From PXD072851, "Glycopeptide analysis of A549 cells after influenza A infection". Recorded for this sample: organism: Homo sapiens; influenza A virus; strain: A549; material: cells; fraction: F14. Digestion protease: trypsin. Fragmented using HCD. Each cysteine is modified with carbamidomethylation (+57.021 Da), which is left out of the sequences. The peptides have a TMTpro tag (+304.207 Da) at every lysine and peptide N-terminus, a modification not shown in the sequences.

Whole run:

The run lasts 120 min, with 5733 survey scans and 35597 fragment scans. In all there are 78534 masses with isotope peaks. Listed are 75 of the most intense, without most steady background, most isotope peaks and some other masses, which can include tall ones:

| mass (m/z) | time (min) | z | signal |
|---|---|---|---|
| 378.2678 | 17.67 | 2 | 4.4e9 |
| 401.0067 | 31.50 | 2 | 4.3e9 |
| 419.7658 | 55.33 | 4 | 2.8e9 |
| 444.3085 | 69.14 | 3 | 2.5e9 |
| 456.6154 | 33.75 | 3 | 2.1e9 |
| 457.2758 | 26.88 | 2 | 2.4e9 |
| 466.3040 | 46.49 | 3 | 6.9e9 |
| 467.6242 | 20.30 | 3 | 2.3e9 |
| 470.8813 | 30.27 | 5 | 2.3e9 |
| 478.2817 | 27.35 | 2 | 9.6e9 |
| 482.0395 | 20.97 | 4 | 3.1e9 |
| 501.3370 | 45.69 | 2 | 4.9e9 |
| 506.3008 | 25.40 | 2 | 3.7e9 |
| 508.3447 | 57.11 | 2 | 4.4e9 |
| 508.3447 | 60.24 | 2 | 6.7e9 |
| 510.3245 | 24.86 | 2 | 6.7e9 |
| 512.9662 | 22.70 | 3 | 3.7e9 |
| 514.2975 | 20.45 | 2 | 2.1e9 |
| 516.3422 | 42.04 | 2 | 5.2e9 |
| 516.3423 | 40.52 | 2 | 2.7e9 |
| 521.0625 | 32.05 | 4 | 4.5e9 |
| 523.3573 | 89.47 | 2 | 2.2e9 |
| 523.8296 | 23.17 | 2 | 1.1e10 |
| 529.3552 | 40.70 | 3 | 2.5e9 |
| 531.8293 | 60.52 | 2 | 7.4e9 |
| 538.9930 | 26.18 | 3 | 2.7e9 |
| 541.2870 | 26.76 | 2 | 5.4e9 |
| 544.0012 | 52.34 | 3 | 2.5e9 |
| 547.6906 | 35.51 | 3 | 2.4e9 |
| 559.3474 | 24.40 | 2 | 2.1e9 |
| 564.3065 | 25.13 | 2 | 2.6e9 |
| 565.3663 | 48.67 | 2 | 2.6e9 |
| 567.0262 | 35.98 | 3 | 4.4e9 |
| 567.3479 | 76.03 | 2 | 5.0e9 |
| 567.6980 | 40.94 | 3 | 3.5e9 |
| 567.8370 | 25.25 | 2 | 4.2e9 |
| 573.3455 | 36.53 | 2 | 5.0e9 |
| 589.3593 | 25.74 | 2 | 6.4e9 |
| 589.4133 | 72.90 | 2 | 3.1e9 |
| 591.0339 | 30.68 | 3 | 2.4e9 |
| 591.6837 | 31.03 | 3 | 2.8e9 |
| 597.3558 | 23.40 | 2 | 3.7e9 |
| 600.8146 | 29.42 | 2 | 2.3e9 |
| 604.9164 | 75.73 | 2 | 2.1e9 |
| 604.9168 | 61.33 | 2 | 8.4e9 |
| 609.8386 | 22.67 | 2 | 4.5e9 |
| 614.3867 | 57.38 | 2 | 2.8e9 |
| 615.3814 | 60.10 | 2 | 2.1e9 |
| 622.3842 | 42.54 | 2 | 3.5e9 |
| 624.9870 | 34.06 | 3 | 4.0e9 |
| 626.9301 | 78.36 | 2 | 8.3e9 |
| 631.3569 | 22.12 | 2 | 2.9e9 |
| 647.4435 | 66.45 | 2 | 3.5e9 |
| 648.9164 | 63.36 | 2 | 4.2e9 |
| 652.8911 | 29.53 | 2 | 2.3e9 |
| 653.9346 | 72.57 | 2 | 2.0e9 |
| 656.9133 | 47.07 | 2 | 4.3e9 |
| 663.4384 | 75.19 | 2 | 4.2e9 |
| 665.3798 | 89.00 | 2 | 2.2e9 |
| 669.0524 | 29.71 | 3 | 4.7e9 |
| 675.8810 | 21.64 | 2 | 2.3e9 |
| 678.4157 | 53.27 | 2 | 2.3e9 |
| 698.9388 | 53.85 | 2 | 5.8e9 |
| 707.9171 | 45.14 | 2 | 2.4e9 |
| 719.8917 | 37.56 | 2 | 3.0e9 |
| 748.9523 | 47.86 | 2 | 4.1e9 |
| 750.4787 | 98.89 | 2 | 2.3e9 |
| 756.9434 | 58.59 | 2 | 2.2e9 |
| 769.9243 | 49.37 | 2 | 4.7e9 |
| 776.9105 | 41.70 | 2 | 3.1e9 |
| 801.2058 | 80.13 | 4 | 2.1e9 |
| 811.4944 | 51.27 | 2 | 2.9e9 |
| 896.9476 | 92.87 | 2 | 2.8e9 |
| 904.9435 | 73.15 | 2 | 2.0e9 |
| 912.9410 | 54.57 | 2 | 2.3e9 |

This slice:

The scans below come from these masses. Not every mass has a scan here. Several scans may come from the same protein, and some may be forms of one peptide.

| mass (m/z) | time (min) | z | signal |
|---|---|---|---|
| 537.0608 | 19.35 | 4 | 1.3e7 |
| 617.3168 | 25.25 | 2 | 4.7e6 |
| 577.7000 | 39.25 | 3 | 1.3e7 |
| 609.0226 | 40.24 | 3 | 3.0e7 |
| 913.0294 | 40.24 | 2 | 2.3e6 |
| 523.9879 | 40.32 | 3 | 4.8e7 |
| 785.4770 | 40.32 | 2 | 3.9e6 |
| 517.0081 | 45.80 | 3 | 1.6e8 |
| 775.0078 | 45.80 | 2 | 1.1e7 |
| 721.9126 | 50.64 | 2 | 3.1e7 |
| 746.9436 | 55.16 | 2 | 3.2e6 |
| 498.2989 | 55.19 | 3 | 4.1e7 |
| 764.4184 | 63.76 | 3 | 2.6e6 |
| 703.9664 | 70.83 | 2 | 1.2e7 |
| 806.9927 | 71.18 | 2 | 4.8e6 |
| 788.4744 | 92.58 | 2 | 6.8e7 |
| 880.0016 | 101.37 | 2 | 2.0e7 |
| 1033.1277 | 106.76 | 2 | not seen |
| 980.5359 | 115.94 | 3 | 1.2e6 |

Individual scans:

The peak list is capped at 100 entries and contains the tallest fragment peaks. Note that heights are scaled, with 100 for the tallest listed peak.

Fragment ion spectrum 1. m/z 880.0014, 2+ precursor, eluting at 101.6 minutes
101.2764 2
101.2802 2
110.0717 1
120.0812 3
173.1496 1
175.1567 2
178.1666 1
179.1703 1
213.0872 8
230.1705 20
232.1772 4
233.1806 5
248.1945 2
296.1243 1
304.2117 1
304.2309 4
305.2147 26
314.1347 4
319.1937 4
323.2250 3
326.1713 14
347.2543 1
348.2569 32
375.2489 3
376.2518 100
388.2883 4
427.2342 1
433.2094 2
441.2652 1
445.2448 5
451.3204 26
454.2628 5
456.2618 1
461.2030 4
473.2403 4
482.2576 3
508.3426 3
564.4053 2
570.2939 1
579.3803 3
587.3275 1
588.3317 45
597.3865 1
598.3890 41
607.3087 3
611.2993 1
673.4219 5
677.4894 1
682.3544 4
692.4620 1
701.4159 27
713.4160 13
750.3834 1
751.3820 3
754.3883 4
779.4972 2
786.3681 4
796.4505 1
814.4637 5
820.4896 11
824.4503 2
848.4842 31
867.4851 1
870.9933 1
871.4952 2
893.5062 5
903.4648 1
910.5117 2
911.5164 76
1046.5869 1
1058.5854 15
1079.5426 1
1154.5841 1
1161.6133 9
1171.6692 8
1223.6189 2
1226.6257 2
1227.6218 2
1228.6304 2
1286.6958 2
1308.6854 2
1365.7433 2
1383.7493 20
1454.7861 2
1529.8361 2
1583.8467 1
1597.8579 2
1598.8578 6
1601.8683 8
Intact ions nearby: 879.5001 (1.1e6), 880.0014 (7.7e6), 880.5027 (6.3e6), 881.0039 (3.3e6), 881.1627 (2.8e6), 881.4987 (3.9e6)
Peptide: APDLFPTDFK
Certainty: very strong
Fragment matches: immonium F at 120.0812; internal PD at 213.0872; internal PTD-H2O at 296.1243; cleaved tag at 305.2147; internal PTD at 314.1347; internal PDL at 326.1713; a_1 at 348.2569; b_1 at 376.2518; y_1 at 451.3204; y_5++ at 456.2618; internal FPTD at 461.2030; internal PDLF at 473.2403; internal PDLFP at 570.2939; b_3 at 588.3317; y_2 at 598.3890; a_4 at 673.4219; b_4 at 701.4159; y_3 at 713.4160; y_4-H2O at 796.4505; y_4 at 814.4637; a_5 at 820.4896; b_5 at 848.4842; precursor-H2O++ at 870.9933; precursor-NH3++ at 871.4952; y_5-H2O at 893.5062; y_5 at 911.5164; b_7 at 1046.5869; y_6 at 1058.5854; b_8 at 1161.6133; y_7 at 1171.6692; y_8 at 1286.6958; b_9 at 1308.6854; y_9-H2O at 1365.7433; y_9 at 1383.7493

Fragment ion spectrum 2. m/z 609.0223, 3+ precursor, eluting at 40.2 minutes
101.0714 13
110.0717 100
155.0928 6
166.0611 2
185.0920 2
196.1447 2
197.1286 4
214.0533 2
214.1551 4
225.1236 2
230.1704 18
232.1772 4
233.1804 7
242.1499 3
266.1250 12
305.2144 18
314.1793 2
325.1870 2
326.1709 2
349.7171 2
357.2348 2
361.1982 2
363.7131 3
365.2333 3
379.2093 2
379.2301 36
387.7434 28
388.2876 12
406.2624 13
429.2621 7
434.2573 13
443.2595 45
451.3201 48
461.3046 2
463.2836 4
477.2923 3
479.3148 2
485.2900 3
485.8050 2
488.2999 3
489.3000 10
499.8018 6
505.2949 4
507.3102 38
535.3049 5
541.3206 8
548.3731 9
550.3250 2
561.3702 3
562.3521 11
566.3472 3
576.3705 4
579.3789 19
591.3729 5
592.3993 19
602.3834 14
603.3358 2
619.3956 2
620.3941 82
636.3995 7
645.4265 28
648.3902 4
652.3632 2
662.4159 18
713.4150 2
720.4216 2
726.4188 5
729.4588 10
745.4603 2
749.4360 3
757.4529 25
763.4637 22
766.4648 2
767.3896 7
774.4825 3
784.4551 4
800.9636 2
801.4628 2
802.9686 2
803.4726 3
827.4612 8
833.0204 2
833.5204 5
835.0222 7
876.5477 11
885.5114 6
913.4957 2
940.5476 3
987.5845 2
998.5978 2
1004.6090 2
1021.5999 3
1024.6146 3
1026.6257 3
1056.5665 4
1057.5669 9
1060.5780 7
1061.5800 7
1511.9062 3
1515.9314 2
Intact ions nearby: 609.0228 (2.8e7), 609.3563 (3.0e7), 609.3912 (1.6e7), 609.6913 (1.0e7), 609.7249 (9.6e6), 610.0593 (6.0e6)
Peptide: TTIHQLTM[Oxidation]QK
Certainty: very strong
Fragment matches: immonium Q at 101.0714; immonium H at 110.0717; internal QL-CO at 214.1551; internal QL at 242.1499; internal HQ at 266.1250; cleaved tag at 305.2144; y_3++ at 363.7131; internal IHQ at 379.2093; b_4++ at 379.2301; b_1 at 406.2624; b_5-H2O++ at 434.2573; b_5++ at 443.2595; y_1 at 451.3201; a_2 at 479.3148; b_2-H2O at 489.3000; b_6++ at 499.8018; b_2 at 507.3102; b_7-H2O++ at 541.3206; b_7++ at 550.3250; y_2-H2O at 561.3702; y_2-NH3 at 562.3521; y_2 at 579.3789; a_3 at 592.3993; b_3-H2O at 602.3834; y_7++ at 603.3358; b_3 at 620.3941; y_3-CH4SO at 662.4159; y_3 at 726.4188; a_4 at 729.4588; b_4 at 757.4529; y_4-CH4SO at 763.4637; y_4 at 827.4612; y_5-CH4SO at 876.5477; b_5 at 885.5114; y_5 at 940.5476; b_6 at 998.5978; y_6-CH4SO at 1004.6090

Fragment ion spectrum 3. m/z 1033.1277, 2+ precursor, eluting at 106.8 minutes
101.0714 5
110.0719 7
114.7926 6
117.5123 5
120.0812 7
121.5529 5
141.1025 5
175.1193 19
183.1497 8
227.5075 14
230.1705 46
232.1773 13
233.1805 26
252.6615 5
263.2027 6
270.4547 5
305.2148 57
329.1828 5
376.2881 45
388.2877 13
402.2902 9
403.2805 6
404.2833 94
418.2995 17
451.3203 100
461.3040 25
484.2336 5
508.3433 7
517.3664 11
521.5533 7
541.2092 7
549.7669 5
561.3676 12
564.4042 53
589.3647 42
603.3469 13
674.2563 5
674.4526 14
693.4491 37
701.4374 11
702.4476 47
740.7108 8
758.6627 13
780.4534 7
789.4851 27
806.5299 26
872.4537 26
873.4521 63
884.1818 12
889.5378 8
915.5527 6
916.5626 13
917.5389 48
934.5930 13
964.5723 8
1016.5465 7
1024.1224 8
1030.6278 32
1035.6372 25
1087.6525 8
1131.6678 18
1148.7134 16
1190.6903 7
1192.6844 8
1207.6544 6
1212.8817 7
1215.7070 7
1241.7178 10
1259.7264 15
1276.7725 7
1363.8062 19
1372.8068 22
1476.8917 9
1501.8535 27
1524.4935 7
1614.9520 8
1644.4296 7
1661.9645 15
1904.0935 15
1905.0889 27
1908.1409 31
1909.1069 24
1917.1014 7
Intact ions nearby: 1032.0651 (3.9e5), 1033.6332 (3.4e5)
Peptide: VGQLSQLTQLELK
Certainty: very strong
Fragment matches: immonium Q at 101.0714; cleaved tag at 305.2148; internal QLS at 329.1828; a_1 at 376.2881; b_1 at 404.2833; y_1 at 451.3203; b_2 at 461.3040; a_3 at 561.3676; y_2 at 564.4042; b_3 at 589.3647; a_4 at 674.4526; y_3 at 693.4491; b_4 at 702.4476; b_5 at 789.4851; y_4 at 806.5299; a_6 at 889.5378; y_5-H2O at 916.5626; b_6 at 917.5389; y_5 at 934.5930; precursor-H2O++ at 1024.1224; b_7 at 1030.6278; y_6 at 1035.6372; b_8 at 1131.6678; y_7 at 1148.7134; b_9-H2O at 1241.7178; b_9 at 1259.7264; y_8 at 1276.7725; y_9 at 1363.8062; b_10 at 1372.8068; y_10 at 1476.8917; b_11 at 1501.8535; b_12 at 1614.9520; y_12 at 1661.9645

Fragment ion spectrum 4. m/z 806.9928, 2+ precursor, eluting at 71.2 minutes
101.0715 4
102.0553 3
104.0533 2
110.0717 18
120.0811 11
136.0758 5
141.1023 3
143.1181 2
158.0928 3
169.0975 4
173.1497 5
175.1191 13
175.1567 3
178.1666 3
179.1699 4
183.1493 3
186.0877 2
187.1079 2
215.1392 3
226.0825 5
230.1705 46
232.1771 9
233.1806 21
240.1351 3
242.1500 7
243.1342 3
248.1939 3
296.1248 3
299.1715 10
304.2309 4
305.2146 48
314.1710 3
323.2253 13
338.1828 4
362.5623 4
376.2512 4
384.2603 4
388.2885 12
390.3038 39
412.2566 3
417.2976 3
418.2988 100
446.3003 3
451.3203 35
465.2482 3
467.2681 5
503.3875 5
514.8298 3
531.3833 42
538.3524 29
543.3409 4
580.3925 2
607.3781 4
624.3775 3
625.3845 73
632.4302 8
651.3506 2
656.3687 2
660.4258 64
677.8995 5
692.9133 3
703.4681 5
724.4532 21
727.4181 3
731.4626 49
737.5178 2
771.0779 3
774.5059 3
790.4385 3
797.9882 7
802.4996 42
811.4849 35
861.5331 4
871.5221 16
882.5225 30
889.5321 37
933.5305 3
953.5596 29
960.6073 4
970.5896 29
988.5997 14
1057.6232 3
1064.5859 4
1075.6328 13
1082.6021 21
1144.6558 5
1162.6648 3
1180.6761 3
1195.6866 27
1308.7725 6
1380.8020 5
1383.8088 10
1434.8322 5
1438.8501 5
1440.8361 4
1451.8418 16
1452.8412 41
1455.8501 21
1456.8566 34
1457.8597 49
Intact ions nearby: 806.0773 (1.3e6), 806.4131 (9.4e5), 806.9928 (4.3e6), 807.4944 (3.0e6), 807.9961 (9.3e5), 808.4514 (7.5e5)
Peptide: LLEAASVSSK
Certainty: very strong
Fragment matches: immonium E at 102.0553; internal SV-H2O at 169.0975; internal SV at 187.1079; internal LE-CO at 215.1392; internal LE at 243.1342; cleaved tag at 305.2146; internal LEA at 314.1710; a_1 at 390.3038; b_1 at 418.2988; y_1 at 451.3203; a_2 at 503.3875; b_2 at 531.3833; y_2 at 538.3524; y_3-H2O at 607.3781; y_3 at 625.3845; a_3 at 632.4302; b_3 at 660.4258; a_4 at 703.4681; y_4 at 724.4532; b_4 at 731.4626; a_5 at 774.5059; precursor-H2O++ at 797.9882; b_5 at 802.4996; y_5 at 811.4849; a_6 at 861.5331; b_6-H2O at 871.5221; y_6 at 882.5225; b_6 at 889.5321; y_7 at 953.5596; a_7 at 960.6073; b_7-H2O at 970.5896; b_7 at 988.5997; b_8-H2O at 1057.6232; y_8-H2O at 1064.5859; b_8 at 1075.6328; y_8 at 1082.6021; b_9-H2O at 1144.6558; b_9 at 1162.6648; y_9 at 1195.6866

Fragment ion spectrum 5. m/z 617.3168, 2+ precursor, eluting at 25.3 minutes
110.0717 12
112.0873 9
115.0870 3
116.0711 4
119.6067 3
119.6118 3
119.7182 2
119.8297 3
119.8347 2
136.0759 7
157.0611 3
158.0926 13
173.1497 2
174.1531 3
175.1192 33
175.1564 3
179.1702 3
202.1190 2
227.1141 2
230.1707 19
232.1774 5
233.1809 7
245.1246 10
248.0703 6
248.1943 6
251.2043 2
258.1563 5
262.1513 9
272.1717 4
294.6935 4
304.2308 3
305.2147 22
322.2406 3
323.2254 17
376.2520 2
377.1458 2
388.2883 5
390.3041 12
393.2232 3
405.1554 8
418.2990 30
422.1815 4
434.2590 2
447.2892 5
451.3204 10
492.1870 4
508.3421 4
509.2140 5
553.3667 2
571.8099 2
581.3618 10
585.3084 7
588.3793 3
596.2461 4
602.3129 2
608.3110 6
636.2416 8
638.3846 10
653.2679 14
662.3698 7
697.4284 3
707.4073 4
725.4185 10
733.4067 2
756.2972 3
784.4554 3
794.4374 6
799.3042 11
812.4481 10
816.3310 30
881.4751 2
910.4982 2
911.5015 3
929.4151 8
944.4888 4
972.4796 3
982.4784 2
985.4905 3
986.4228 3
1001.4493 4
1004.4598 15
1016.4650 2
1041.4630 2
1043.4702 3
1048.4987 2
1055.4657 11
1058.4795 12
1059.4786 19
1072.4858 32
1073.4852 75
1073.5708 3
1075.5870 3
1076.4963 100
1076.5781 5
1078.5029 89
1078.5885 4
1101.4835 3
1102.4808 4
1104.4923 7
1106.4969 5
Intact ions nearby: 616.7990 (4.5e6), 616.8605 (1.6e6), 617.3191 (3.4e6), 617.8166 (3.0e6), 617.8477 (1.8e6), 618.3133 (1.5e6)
Peptide: LYGSSCSR
Certainty: very strong
Fragment matches: immonium R-NH3 at 112.0873; immonium Y at 136.0759; y_1-NH3 at 158.0926; y_1 at 175.1192; y_2-NH3 at 245.1246; y_2 at 262.1513; cleaved tag at 305.2147; a_1 at 390.3041; y_3-NH3 at 405.1554; b_1 at 418.2990; y_3 at 422.1815; y_4-NH3 at 492.1870; y_4 at 509.2140; a_2 at 553.3667; b_2 at 581.3618; y_5 at 596.2461; precursor-H2O++ at 608.3110; y_6-NH3 at 636.2416; b_3 at 638.3846; y_6 at 653.2679; b_4-H2O at 707.4073; b_4 at 725.4185; a_5 at 784.4554; b_5-H2O at 794.4374; y_7-NH3 at 799.3042; b_5 at 812.4481; y_7 at 816.3310; a_6 at 944.4888; b_6 at 972.4796

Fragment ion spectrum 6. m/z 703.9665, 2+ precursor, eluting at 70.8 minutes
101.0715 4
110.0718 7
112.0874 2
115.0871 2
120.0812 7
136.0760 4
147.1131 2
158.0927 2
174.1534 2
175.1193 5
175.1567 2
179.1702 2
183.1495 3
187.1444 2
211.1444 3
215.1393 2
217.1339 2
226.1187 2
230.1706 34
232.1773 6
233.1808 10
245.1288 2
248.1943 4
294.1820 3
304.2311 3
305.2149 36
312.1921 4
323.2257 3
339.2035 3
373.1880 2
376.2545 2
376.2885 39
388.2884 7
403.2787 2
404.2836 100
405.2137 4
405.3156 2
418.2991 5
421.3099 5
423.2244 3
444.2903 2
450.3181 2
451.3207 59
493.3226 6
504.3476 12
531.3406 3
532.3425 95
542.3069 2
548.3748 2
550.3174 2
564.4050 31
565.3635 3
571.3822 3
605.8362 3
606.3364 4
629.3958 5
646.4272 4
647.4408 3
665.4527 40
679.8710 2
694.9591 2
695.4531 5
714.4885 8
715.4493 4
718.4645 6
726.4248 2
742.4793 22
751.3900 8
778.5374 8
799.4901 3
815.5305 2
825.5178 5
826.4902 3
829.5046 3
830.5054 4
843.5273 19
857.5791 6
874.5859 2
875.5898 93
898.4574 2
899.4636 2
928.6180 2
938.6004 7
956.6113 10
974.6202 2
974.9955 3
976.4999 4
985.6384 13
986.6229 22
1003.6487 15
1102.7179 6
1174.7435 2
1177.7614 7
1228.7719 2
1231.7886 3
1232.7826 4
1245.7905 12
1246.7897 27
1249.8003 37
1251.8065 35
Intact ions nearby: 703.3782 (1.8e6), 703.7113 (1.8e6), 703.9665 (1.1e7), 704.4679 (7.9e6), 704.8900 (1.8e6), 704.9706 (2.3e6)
Peptide: VQPLTLK
Certainty: very strong
Fragment matches: immonium Q at 101.0715; internal PL-CO at 183.1495; internal LT-CO at 187.1444; internal PL at 211.1444; internal LT at 215.1393; internal QP at 226.1187; internal PLT-H2O at 294.1820; cleaved tag at 305.2149; internal PLT at 312.1921; internal QPL at 339.2035; a_1 at 376.2885; b_1 at 404.2836; y_1 at 451.3207; y_6-H2O++ at 493.3226; a_2 at 504.3476; b_2 at 532.3425; y_2 at 564.4050; b_3 at 629.3958; y_3-H2O at 647.4408; y_3 at 665.4527; precursor-H2O++ at 694.9591; precursor-NH3++ at 695.4531; a_4 at 714.4885; b_4 at 742.4793; y_4 at 778.5374; a_5 at 815.5305; b_5-H2O at 825.5178; b_5 at 843.5273; y_5-H2O at 857.5791; y_5 at 875.5898; a_6 at 928.6180; b_6-H2O at 938.6004; b_6 at 956.6113; y_6-H2O at 985.6384; y_6-NH3 at 986.6229; y_6 at 1003.6487

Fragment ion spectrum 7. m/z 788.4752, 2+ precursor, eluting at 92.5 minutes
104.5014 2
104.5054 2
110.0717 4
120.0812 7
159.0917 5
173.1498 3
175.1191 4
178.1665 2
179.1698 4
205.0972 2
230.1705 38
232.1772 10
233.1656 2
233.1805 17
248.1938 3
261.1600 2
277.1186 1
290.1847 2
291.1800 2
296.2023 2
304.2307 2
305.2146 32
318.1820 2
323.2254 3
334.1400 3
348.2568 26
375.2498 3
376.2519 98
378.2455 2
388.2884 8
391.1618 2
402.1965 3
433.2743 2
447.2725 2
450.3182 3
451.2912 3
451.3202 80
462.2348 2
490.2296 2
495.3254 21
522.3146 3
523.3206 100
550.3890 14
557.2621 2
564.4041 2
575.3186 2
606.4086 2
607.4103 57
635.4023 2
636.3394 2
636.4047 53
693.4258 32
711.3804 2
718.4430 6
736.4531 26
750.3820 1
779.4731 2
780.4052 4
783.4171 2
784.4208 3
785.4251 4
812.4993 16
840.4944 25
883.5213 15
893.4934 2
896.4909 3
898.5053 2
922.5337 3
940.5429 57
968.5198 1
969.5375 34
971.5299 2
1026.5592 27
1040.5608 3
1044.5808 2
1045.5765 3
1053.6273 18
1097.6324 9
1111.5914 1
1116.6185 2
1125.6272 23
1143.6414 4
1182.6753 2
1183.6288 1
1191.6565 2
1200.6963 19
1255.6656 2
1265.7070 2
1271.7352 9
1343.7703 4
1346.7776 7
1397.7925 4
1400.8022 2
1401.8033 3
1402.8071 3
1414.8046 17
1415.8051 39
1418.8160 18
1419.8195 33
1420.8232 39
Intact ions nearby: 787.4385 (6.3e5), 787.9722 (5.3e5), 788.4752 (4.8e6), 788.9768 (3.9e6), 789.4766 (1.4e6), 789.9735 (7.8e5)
Peptide: AFIGFEGVK
Certainty: very strong
Fragment matches: immonium F at 120.0812; internal GF at 205.0972; internal FI-CO at 233.1656; internal FI at 261.1600; internal FE at 277.1186; cleaved tag at 305.2146; internal FIG at 318.1820; internal GFE at 334.1400; a_1 at 348.2568; b_1 at 376.2519; internal GFEG at 391.1618; y_1 at 451.3202; a_2 at 495.3254; b_2 at 523.3206; y_2 at 550.3890; y_3 at 607.4103; b_3 at 636.4047; b_4 at 693.4258; y_4-H2O at 718.4430; y_4 at 736.4531; precursor-H2O++ at 779.4731; a_5 at 812.4993; b_5 at 840.4944; y_5 at 883.5213; y_6-H2O at 922.5337; y_6 at 940.5429; b_6 at 969.5375; b_7 at 1026.5592; y_7 at 1053.6273; a_8 at 1097.6324; b_8 at 1125.6272; y_8-H2O at 1182.6753; y_8 at 1200.6963

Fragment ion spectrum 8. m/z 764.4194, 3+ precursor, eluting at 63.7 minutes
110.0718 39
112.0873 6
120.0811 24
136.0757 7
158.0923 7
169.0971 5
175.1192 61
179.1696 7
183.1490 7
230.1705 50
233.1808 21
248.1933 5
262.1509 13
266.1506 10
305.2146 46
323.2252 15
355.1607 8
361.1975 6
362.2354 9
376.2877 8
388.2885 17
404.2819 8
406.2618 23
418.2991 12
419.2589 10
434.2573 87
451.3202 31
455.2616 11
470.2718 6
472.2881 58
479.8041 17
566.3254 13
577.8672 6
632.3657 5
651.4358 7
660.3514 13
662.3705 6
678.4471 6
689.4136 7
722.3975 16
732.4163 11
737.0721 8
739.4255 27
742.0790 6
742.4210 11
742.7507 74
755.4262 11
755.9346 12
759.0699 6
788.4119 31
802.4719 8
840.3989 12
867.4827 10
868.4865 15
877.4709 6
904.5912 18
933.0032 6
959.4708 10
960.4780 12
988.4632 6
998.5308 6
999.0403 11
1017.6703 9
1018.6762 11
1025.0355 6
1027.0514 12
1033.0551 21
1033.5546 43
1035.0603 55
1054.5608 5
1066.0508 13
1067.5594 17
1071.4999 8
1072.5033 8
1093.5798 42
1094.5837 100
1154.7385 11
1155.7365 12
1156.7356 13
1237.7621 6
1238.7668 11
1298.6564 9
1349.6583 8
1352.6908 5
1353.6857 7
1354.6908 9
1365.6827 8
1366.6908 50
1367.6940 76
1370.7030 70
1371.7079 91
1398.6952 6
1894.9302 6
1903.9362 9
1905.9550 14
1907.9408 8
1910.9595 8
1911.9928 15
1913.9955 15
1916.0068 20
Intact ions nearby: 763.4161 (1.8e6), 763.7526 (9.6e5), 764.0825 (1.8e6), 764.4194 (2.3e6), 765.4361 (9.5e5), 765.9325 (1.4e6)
Peptide: unassigned

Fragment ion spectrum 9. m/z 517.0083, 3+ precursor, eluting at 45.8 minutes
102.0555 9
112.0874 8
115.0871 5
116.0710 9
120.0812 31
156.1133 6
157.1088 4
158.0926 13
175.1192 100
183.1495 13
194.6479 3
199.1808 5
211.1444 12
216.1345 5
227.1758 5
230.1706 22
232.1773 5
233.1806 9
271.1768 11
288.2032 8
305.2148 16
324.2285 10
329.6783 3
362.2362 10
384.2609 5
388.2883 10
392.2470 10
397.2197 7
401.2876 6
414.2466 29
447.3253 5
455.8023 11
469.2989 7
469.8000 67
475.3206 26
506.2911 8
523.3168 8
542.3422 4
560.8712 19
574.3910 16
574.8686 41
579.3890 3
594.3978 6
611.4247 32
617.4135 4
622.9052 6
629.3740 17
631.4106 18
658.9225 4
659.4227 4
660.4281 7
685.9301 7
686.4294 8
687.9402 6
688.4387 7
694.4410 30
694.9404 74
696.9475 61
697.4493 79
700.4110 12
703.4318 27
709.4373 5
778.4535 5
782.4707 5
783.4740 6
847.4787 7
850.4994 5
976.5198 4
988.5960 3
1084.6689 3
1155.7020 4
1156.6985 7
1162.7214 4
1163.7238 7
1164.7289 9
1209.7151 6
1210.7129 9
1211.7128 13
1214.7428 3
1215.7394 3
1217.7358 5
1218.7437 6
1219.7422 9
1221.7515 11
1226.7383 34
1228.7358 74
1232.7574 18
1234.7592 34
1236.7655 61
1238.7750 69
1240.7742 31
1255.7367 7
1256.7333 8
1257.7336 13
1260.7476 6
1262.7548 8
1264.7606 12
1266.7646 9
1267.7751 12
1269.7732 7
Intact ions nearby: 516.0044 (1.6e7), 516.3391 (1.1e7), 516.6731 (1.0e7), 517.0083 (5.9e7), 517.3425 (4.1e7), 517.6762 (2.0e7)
Peptide: SNKPIILR
Certainty: very strong
Fragment matches: immonium R-NH3 at 112.0874; y_1-H2O at 157.1088; y_1-NH3 at 158.0926; y_1 at 175.1192; y_2-NH3 at 271.1768; y_2 at 288.2032; cleaved tag at 305.2148; internal PII at 324.2285; y_3-NH3 at 384.2609; b_1 at 392.2470; y_3 at 401.2876; b_3++ at 469.8000; b_2 at 506.2911; b_5++ at 574.8686; y_7++ at 579.3890; y_5-NH3 at 594.3978; y_5 at 611.4247; b_6++ at 631.4106

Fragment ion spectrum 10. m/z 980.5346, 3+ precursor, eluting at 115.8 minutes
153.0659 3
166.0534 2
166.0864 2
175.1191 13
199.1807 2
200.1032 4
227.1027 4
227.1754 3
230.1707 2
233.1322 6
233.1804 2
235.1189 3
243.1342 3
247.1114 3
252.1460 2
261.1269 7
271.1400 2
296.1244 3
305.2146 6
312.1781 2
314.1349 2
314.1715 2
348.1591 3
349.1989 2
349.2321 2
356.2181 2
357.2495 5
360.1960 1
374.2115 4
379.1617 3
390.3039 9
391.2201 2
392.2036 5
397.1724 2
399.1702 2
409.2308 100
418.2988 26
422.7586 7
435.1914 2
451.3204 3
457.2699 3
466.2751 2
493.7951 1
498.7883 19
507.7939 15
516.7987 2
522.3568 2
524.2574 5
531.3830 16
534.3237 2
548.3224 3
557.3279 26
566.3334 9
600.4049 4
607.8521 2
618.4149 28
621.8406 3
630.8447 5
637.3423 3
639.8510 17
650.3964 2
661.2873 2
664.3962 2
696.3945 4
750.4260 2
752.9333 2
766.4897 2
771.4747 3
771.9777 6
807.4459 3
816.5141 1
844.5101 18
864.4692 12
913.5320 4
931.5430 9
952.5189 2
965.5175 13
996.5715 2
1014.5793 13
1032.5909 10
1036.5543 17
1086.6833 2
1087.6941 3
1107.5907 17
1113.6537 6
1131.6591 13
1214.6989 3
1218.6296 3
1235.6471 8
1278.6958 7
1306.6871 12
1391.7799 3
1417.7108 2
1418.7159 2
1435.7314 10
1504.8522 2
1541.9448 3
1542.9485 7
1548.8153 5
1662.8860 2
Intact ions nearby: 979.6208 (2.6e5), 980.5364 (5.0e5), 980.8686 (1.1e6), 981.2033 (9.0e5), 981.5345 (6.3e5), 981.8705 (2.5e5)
Peptide: LISPESTVM[Oxidation]LLEAQAATGGIIDPHR
Certainty: very strong
Fragment matches: y_1 at 175.1191; internal LL-CO at 199.1807; internal AQ at 200.1032; internal PE at 227.1027; internal LL at 227.1754; internal M[Oxidation]L-CO at 233.1322; internal PH at 235.1189; internal LE at 243.1342; internal VM[Oxidation] at 247.1114; internal M[Oxidation]L at 261.1269; internal AQA at 271.1400; internal SPE-H2O at 296.1244; cleaved tag at 305.2146; y_2 at 312.1781; internal SPE at 314.1349; internal LEA at 314.1715; internal TVM[Oxidation] at 348.1591; internal LLE at 356.2181; internal VM[Oxidation]L at 360.1960; internal M[Oxidation]LL at 374.2115; a_1 at 390.3039; y_3-H2O at 391.2201; y_3-NH3 at 392.2036; y_3 at 409.2308; b_1 at 418.2988; internal STVM[Oxidation] at 435.1914; y_4 at 524.2574; b_2 at 531.3830; b_3-H2O at 600.4049; b_3 at 618.4149; y_5 at 637.3423; internal PESTVM[Oxidation] at 661.2873; y_6 at 750.4260; y_7 at 807.4459; a_5 at 816.5141; b_5 at 844.5101; y_8 at 864.4692; b_6-H2O at 913.5320; b_6 at 931.5430; y_9 at 965.5175; b_7-H2O at 1014.5793; b_7 at 1032.5909; y_10 at 1036.5543; y_11 at 1107.5907; b_8-H2O at 1113.6537; b_8 at 1131.6591; b_9-CH4SO at 1214.6989; y_12-NH3 at 1218.6296; y_12 at 1235.6471; b_9 at 1278.6958; y_13 at 1306.6871; b_10 at 1391.7799; y_14-H2O at 1417.7108; y_14-NH3 at 1418.7159; y_14 at 1435.7314; b_11 at 1504.8522; y_15 at 1548.8153

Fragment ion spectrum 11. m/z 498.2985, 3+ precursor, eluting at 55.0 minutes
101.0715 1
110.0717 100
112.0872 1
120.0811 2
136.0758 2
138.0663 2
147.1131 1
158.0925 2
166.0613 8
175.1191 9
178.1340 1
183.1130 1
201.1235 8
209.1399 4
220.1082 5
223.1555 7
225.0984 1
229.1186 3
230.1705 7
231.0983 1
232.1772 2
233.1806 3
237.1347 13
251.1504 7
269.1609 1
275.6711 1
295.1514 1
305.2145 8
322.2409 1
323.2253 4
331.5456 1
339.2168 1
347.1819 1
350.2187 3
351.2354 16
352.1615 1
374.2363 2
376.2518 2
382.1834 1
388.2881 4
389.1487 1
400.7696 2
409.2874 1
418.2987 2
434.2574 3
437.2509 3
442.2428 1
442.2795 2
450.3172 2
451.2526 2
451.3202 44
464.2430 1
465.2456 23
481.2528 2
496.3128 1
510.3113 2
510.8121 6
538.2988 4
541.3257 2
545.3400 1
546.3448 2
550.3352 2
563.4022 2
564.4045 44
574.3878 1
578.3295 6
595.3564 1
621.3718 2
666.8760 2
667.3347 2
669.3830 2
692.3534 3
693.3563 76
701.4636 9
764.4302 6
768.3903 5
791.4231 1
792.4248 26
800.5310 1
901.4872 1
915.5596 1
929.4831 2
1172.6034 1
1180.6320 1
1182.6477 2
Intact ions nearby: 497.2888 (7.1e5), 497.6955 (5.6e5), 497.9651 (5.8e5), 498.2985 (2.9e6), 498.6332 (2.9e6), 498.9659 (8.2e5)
Peptide: CIDVHLK
Certainty: very strong
Fragment matches: immonium H at 110.0717; internal ID-CO at 201.1235; internal VH-CO at 209.1399; internal HL-CO at 223.1555; internal ID at 229.1186; internal VH at 237.1347; internal HL at 251.1504; cleaved tag at 305.2145; internal VHL at 350.2187; y_3++ at 351.2354; internal DVH at 352.1615; y_4++ at 400.7696; a_1 at 437.2509; y_1 at 451.3202; b_1 at 465.2456; a_2 at 550.3352; y_2 at 564.4045; b_2 at 578.3295; b_3 at 693.3563; y_3 at 701.4636; a_4 at 764.4302; b_4 at 792.4248; y_4 at 800.5310; a_5 at 901.4872; y_5 at 915.5596; b_5 at 929.4831

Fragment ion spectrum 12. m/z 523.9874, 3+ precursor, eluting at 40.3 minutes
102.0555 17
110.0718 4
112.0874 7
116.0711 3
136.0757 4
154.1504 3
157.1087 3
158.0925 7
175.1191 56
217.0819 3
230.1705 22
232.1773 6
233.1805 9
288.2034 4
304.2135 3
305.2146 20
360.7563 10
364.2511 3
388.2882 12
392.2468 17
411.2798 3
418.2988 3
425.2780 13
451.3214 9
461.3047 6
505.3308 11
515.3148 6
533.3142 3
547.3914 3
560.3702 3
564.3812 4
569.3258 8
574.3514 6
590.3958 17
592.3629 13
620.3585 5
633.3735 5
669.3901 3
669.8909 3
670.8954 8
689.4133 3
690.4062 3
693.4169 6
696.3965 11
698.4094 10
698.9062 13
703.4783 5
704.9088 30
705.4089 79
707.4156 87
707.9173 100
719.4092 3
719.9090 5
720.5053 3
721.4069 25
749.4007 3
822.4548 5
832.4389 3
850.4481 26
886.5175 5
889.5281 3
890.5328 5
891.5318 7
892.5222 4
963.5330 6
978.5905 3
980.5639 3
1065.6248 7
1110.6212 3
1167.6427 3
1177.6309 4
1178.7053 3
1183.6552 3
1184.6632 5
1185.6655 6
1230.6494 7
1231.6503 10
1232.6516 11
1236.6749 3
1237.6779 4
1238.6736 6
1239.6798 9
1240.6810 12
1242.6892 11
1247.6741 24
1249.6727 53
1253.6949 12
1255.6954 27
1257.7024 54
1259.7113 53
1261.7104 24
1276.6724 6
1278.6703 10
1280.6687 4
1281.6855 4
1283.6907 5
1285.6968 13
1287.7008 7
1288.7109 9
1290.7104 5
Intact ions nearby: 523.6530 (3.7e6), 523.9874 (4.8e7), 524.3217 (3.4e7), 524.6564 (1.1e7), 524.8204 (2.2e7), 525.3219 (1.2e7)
Peptide: SLSEEIKR
Certainty: very strong
Fragment matches: immonium E at 102.0555; immonium R-NH3 at 112.0874; y_1-H2O at 157.1087; y_1-NH3 at 158.0925; y_1 at 175.1191; y_2++ at 304.2135; cleaved tag at 305.2146; y_3++ at 360.7563; a_1 at 364.2511; b_1 at 392.2468; y_4++ at 425.2780; b_2 at 505.3308; y_6++ at 533.3142; b_3-H2O at 574.3514; y_2-NH3 at 590.3958; b_3 at 592.3629; b_7-H2O++ at 689.4133; y_3-NH3 at 703.4783; y_3 at 720.5053; b_4 at 721.4069; a_5 at 822.4548; b_5-H2O at 832.4389; b_5 at 850.4481; b_6 at 963.5330; y_5 at 978.5905; y_6 at 1065.6248; y_7 at 1178.7053

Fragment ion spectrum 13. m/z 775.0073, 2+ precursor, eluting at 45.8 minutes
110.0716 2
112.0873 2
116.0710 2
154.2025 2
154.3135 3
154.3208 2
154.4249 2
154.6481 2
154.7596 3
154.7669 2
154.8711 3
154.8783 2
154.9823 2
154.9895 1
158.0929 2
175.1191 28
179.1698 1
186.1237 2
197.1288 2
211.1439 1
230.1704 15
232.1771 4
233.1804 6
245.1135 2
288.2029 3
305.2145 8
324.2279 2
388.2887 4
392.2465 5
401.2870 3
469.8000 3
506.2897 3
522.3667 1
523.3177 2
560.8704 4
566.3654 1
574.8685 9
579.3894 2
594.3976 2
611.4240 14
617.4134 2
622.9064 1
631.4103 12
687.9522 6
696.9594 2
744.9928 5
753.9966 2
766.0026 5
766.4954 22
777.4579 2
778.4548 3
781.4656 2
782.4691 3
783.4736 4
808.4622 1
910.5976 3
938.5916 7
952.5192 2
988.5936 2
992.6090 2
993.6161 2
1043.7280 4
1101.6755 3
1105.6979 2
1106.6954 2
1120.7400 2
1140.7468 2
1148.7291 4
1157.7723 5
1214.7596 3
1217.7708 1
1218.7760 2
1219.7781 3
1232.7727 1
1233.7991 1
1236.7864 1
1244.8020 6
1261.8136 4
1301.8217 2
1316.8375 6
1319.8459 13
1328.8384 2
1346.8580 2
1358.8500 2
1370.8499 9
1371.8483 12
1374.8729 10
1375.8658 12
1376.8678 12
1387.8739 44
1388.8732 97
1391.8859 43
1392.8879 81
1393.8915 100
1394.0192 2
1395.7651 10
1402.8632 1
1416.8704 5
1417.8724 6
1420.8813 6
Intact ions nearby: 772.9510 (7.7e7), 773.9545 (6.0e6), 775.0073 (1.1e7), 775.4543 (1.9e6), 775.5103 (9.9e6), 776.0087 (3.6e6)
Same neutral mass as scan 9, at another charge and at about the same time. The peaks in common include scan 9's b_2, b_5++, b_6++, y_1, y_2, y_3, y_5 and y_7++.
Peptide: SNKPIILR
Certainty: very strong
Fragment matches: immonium R-NH3 at 112.0873; y_1-NH3 at 158.0929; y_1 at 175.1191; y_2 at 288.2029; cleaved tag at 305.2145; internal PII at 324.2279; b_1 at 392.2465; y_3 at 401.2870; b_2 at 506.2897; y_6++ at 522.3667; b_5++ at 574.8685; y_7++ at 579.3894; y_5-NH3 at 594.3976; y_5 at 611.4240; b_6++ at 631.4103; b_7++ at 687.9522; precursor-H2O++ at 766.0026; precursor-NH3++ at 766.4954; a_3 at 910.5976; b_3 at 938.5916; y_6 at 1043.7280; a_5 at 1120.7400; y_7-NH3 at 1140.7468; b_5 at 1148.7291; y_7 at 1157.7723; b_6 at 1261.8136

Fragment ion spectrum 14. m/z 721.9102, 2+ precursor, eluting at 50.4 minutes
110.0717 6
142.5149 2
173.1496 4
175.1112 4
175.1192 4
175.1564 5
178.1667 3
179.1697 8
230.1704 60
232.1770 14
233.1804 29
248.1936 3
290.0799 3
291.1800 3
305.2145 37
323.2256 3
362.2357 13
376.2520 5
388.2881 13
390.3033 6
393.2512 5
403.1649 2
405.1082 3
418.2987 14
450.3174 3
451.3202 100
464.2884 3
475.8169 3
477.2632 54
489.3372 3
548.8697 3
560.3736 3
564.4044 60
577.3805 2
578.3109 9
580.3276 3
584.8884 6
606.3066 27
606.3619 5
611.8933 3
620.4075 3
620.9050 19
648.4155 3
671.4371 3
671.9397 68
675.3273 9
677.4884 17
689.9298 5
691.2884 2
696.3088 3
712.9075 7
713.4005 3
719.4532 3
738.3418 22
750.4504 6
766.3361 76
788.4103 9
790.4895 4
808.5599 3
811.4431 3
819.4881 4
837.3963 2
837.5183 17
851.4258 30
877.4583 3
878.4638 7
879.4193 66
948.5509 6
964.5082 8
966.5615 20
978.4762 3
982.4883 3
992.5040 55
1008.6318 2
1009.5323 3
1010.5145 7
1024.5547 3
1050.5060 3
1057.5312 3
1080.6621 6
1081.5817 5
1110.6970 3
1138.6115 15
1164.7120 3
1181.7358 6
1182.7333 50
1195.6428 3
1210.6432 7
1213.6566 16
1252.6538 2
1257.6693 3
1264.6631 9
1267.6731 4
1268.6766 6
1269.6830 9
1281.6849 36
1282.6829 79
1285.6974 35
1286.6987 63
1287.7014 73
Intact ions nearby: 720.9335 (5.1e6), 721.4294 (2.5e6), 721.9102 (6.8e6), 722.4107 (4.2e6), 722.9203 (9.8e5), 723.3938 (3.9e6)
Peptide: GDECILK
Certainty: very strong
Fragment matches: cleaved tag at 305.2145; b_1 at 362.2357; internal ECI at 403.1649; internal DEC at 405.1082; y_1 at 451.3202; b_2 at 477.2632; y_2 at 564.4044; a_3 at 578.3109; b_3 at 606.3066; y_3 at 677.4884; precursor-H2O++ at 712.9075; precursor-NH3++ at 713.4005; a_4 at 738.3418; b_4 at 766.3361; y_4 at 837.5183; a_5 at 851.4258; b_5 at 879.4193; y_5-H2O at 948.5509; a_6 at 964.5082; y_5 at 966.5615; b_6 at 992.5040; y_6 at 1081.5817

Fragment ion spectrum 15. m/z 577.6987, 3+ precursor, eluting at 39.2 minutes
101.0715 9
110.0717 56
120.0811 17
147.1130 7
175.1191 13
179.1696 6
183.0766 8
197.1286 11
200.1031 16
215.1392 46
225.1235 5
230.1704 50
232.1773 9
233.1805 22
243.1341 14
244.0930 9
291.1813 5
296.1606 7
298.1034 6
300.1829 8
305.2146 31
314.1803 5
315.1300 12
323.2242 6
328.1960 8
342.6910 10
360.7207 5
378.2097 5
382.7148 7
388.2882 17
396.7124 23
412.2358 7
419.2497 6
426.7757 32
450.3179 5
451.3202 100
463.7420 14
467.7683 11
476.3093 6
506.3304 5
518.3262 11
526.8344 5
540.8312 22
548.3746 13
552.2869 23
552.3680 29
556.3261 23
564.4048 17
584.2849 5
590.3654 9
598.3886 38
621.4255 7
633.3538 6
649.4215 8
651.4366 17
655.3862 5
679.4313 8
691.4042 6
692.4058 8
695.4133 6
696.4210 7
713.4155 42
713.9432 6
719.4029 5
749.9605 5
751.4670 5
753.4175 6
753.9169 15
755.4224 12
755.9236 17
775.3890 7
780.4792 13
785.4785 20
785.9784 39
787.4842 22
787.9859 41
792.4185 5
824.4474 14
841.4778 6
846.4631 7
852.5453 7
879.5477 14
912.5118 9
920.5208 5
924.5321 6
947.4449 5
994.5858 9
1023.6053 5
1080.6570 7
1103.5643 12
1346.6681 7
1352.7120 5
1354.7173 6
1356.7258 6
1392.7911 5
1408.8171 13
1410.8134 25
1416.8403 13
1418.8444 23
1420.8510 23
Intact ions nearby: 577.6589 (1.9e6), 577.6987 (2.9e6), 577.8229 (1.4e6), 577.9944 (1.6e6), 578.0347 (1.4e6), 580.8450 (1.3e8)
Peptide: KDVEVTK
Certainty: very strong
Fragment matches: cleaved tag at 305.2146; b_2++ at 426.7757; y_1 at 451.3202; b_3++ at 476.3093; b_4++ at 540.8312; y_2 at 552.3680; b_5++ at 590.3654; y_3 at 651.4366; y_4 at 780.4792; b_2 at 852.5453; y_5 at 879.5477; b_4 at 1080.6570

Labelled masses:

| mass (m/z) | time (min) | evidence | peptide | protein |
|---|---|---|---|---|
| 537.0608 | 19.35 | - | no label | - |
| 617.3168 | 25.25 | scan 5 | LYGSSCSR | TUT7 |
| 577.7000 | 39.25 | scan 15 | KDVEVTK | SLC25A12 (or a close relative) |
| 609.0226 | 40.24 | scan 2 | TTIHQLTM[Oxidation]QK | DSP |
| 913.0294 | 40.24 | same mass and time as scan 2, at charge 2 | TTIHQLTM[Oxidation]QK | DSP |
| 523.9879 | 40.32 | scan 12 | SLSEEIKR | DSP |
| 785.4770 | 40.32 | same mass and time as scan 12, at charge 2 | SLSEEIKR | DSP |
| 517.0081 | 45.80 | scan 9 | SNKPIILR | DSP |
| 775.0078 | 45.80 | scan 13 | SNKPIILR | DSP |
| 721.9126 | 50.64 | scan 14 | GDECILK | DSP |
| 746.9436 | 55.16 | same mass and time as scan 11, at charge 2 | CIDVHLK | DSP |
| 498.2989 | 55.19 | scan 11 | CIDVHLK | DSP |
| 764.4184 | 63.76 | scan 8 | no label | - |
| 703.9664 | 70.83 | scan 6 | VQPLTLK | TUT7 |
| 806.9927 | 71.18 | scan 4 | LLEAASVSSK | DSP |
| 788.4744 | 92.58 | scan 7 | AFIGFEGVK | DSP |
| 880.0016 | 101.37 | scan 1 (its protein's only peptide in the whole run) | APDLFPTDFK | GTF2B (rests on one peptide) |
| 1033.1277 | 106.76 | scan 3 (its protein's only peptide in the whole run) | VGQLSQLTQLELK | LRRC8D (rests on one peptide) |
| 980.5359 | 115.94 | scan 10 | LISPESTVM[Oxidation]LLEAQAATGGIIDPHR | DSP |

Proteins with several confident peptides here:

- Scans 2, 4, 7, 9, 10, 11, 12, 13 and 14: 8 peptides of Desmoplakin (DSP, P15924). These scans cover residues 367-373, 457-464, 479-485, 1375-1384, 1404-1411, 2039-2063, 2694-2702 and 2802-2811 of its 2871 residues.
- Scans 5 and 6: 2 peptides of Terminal uridylyltransferase 7 (TUT7, Q5VYS8). These scans cover residues 338-345 and 692-698 of its 1495 residues.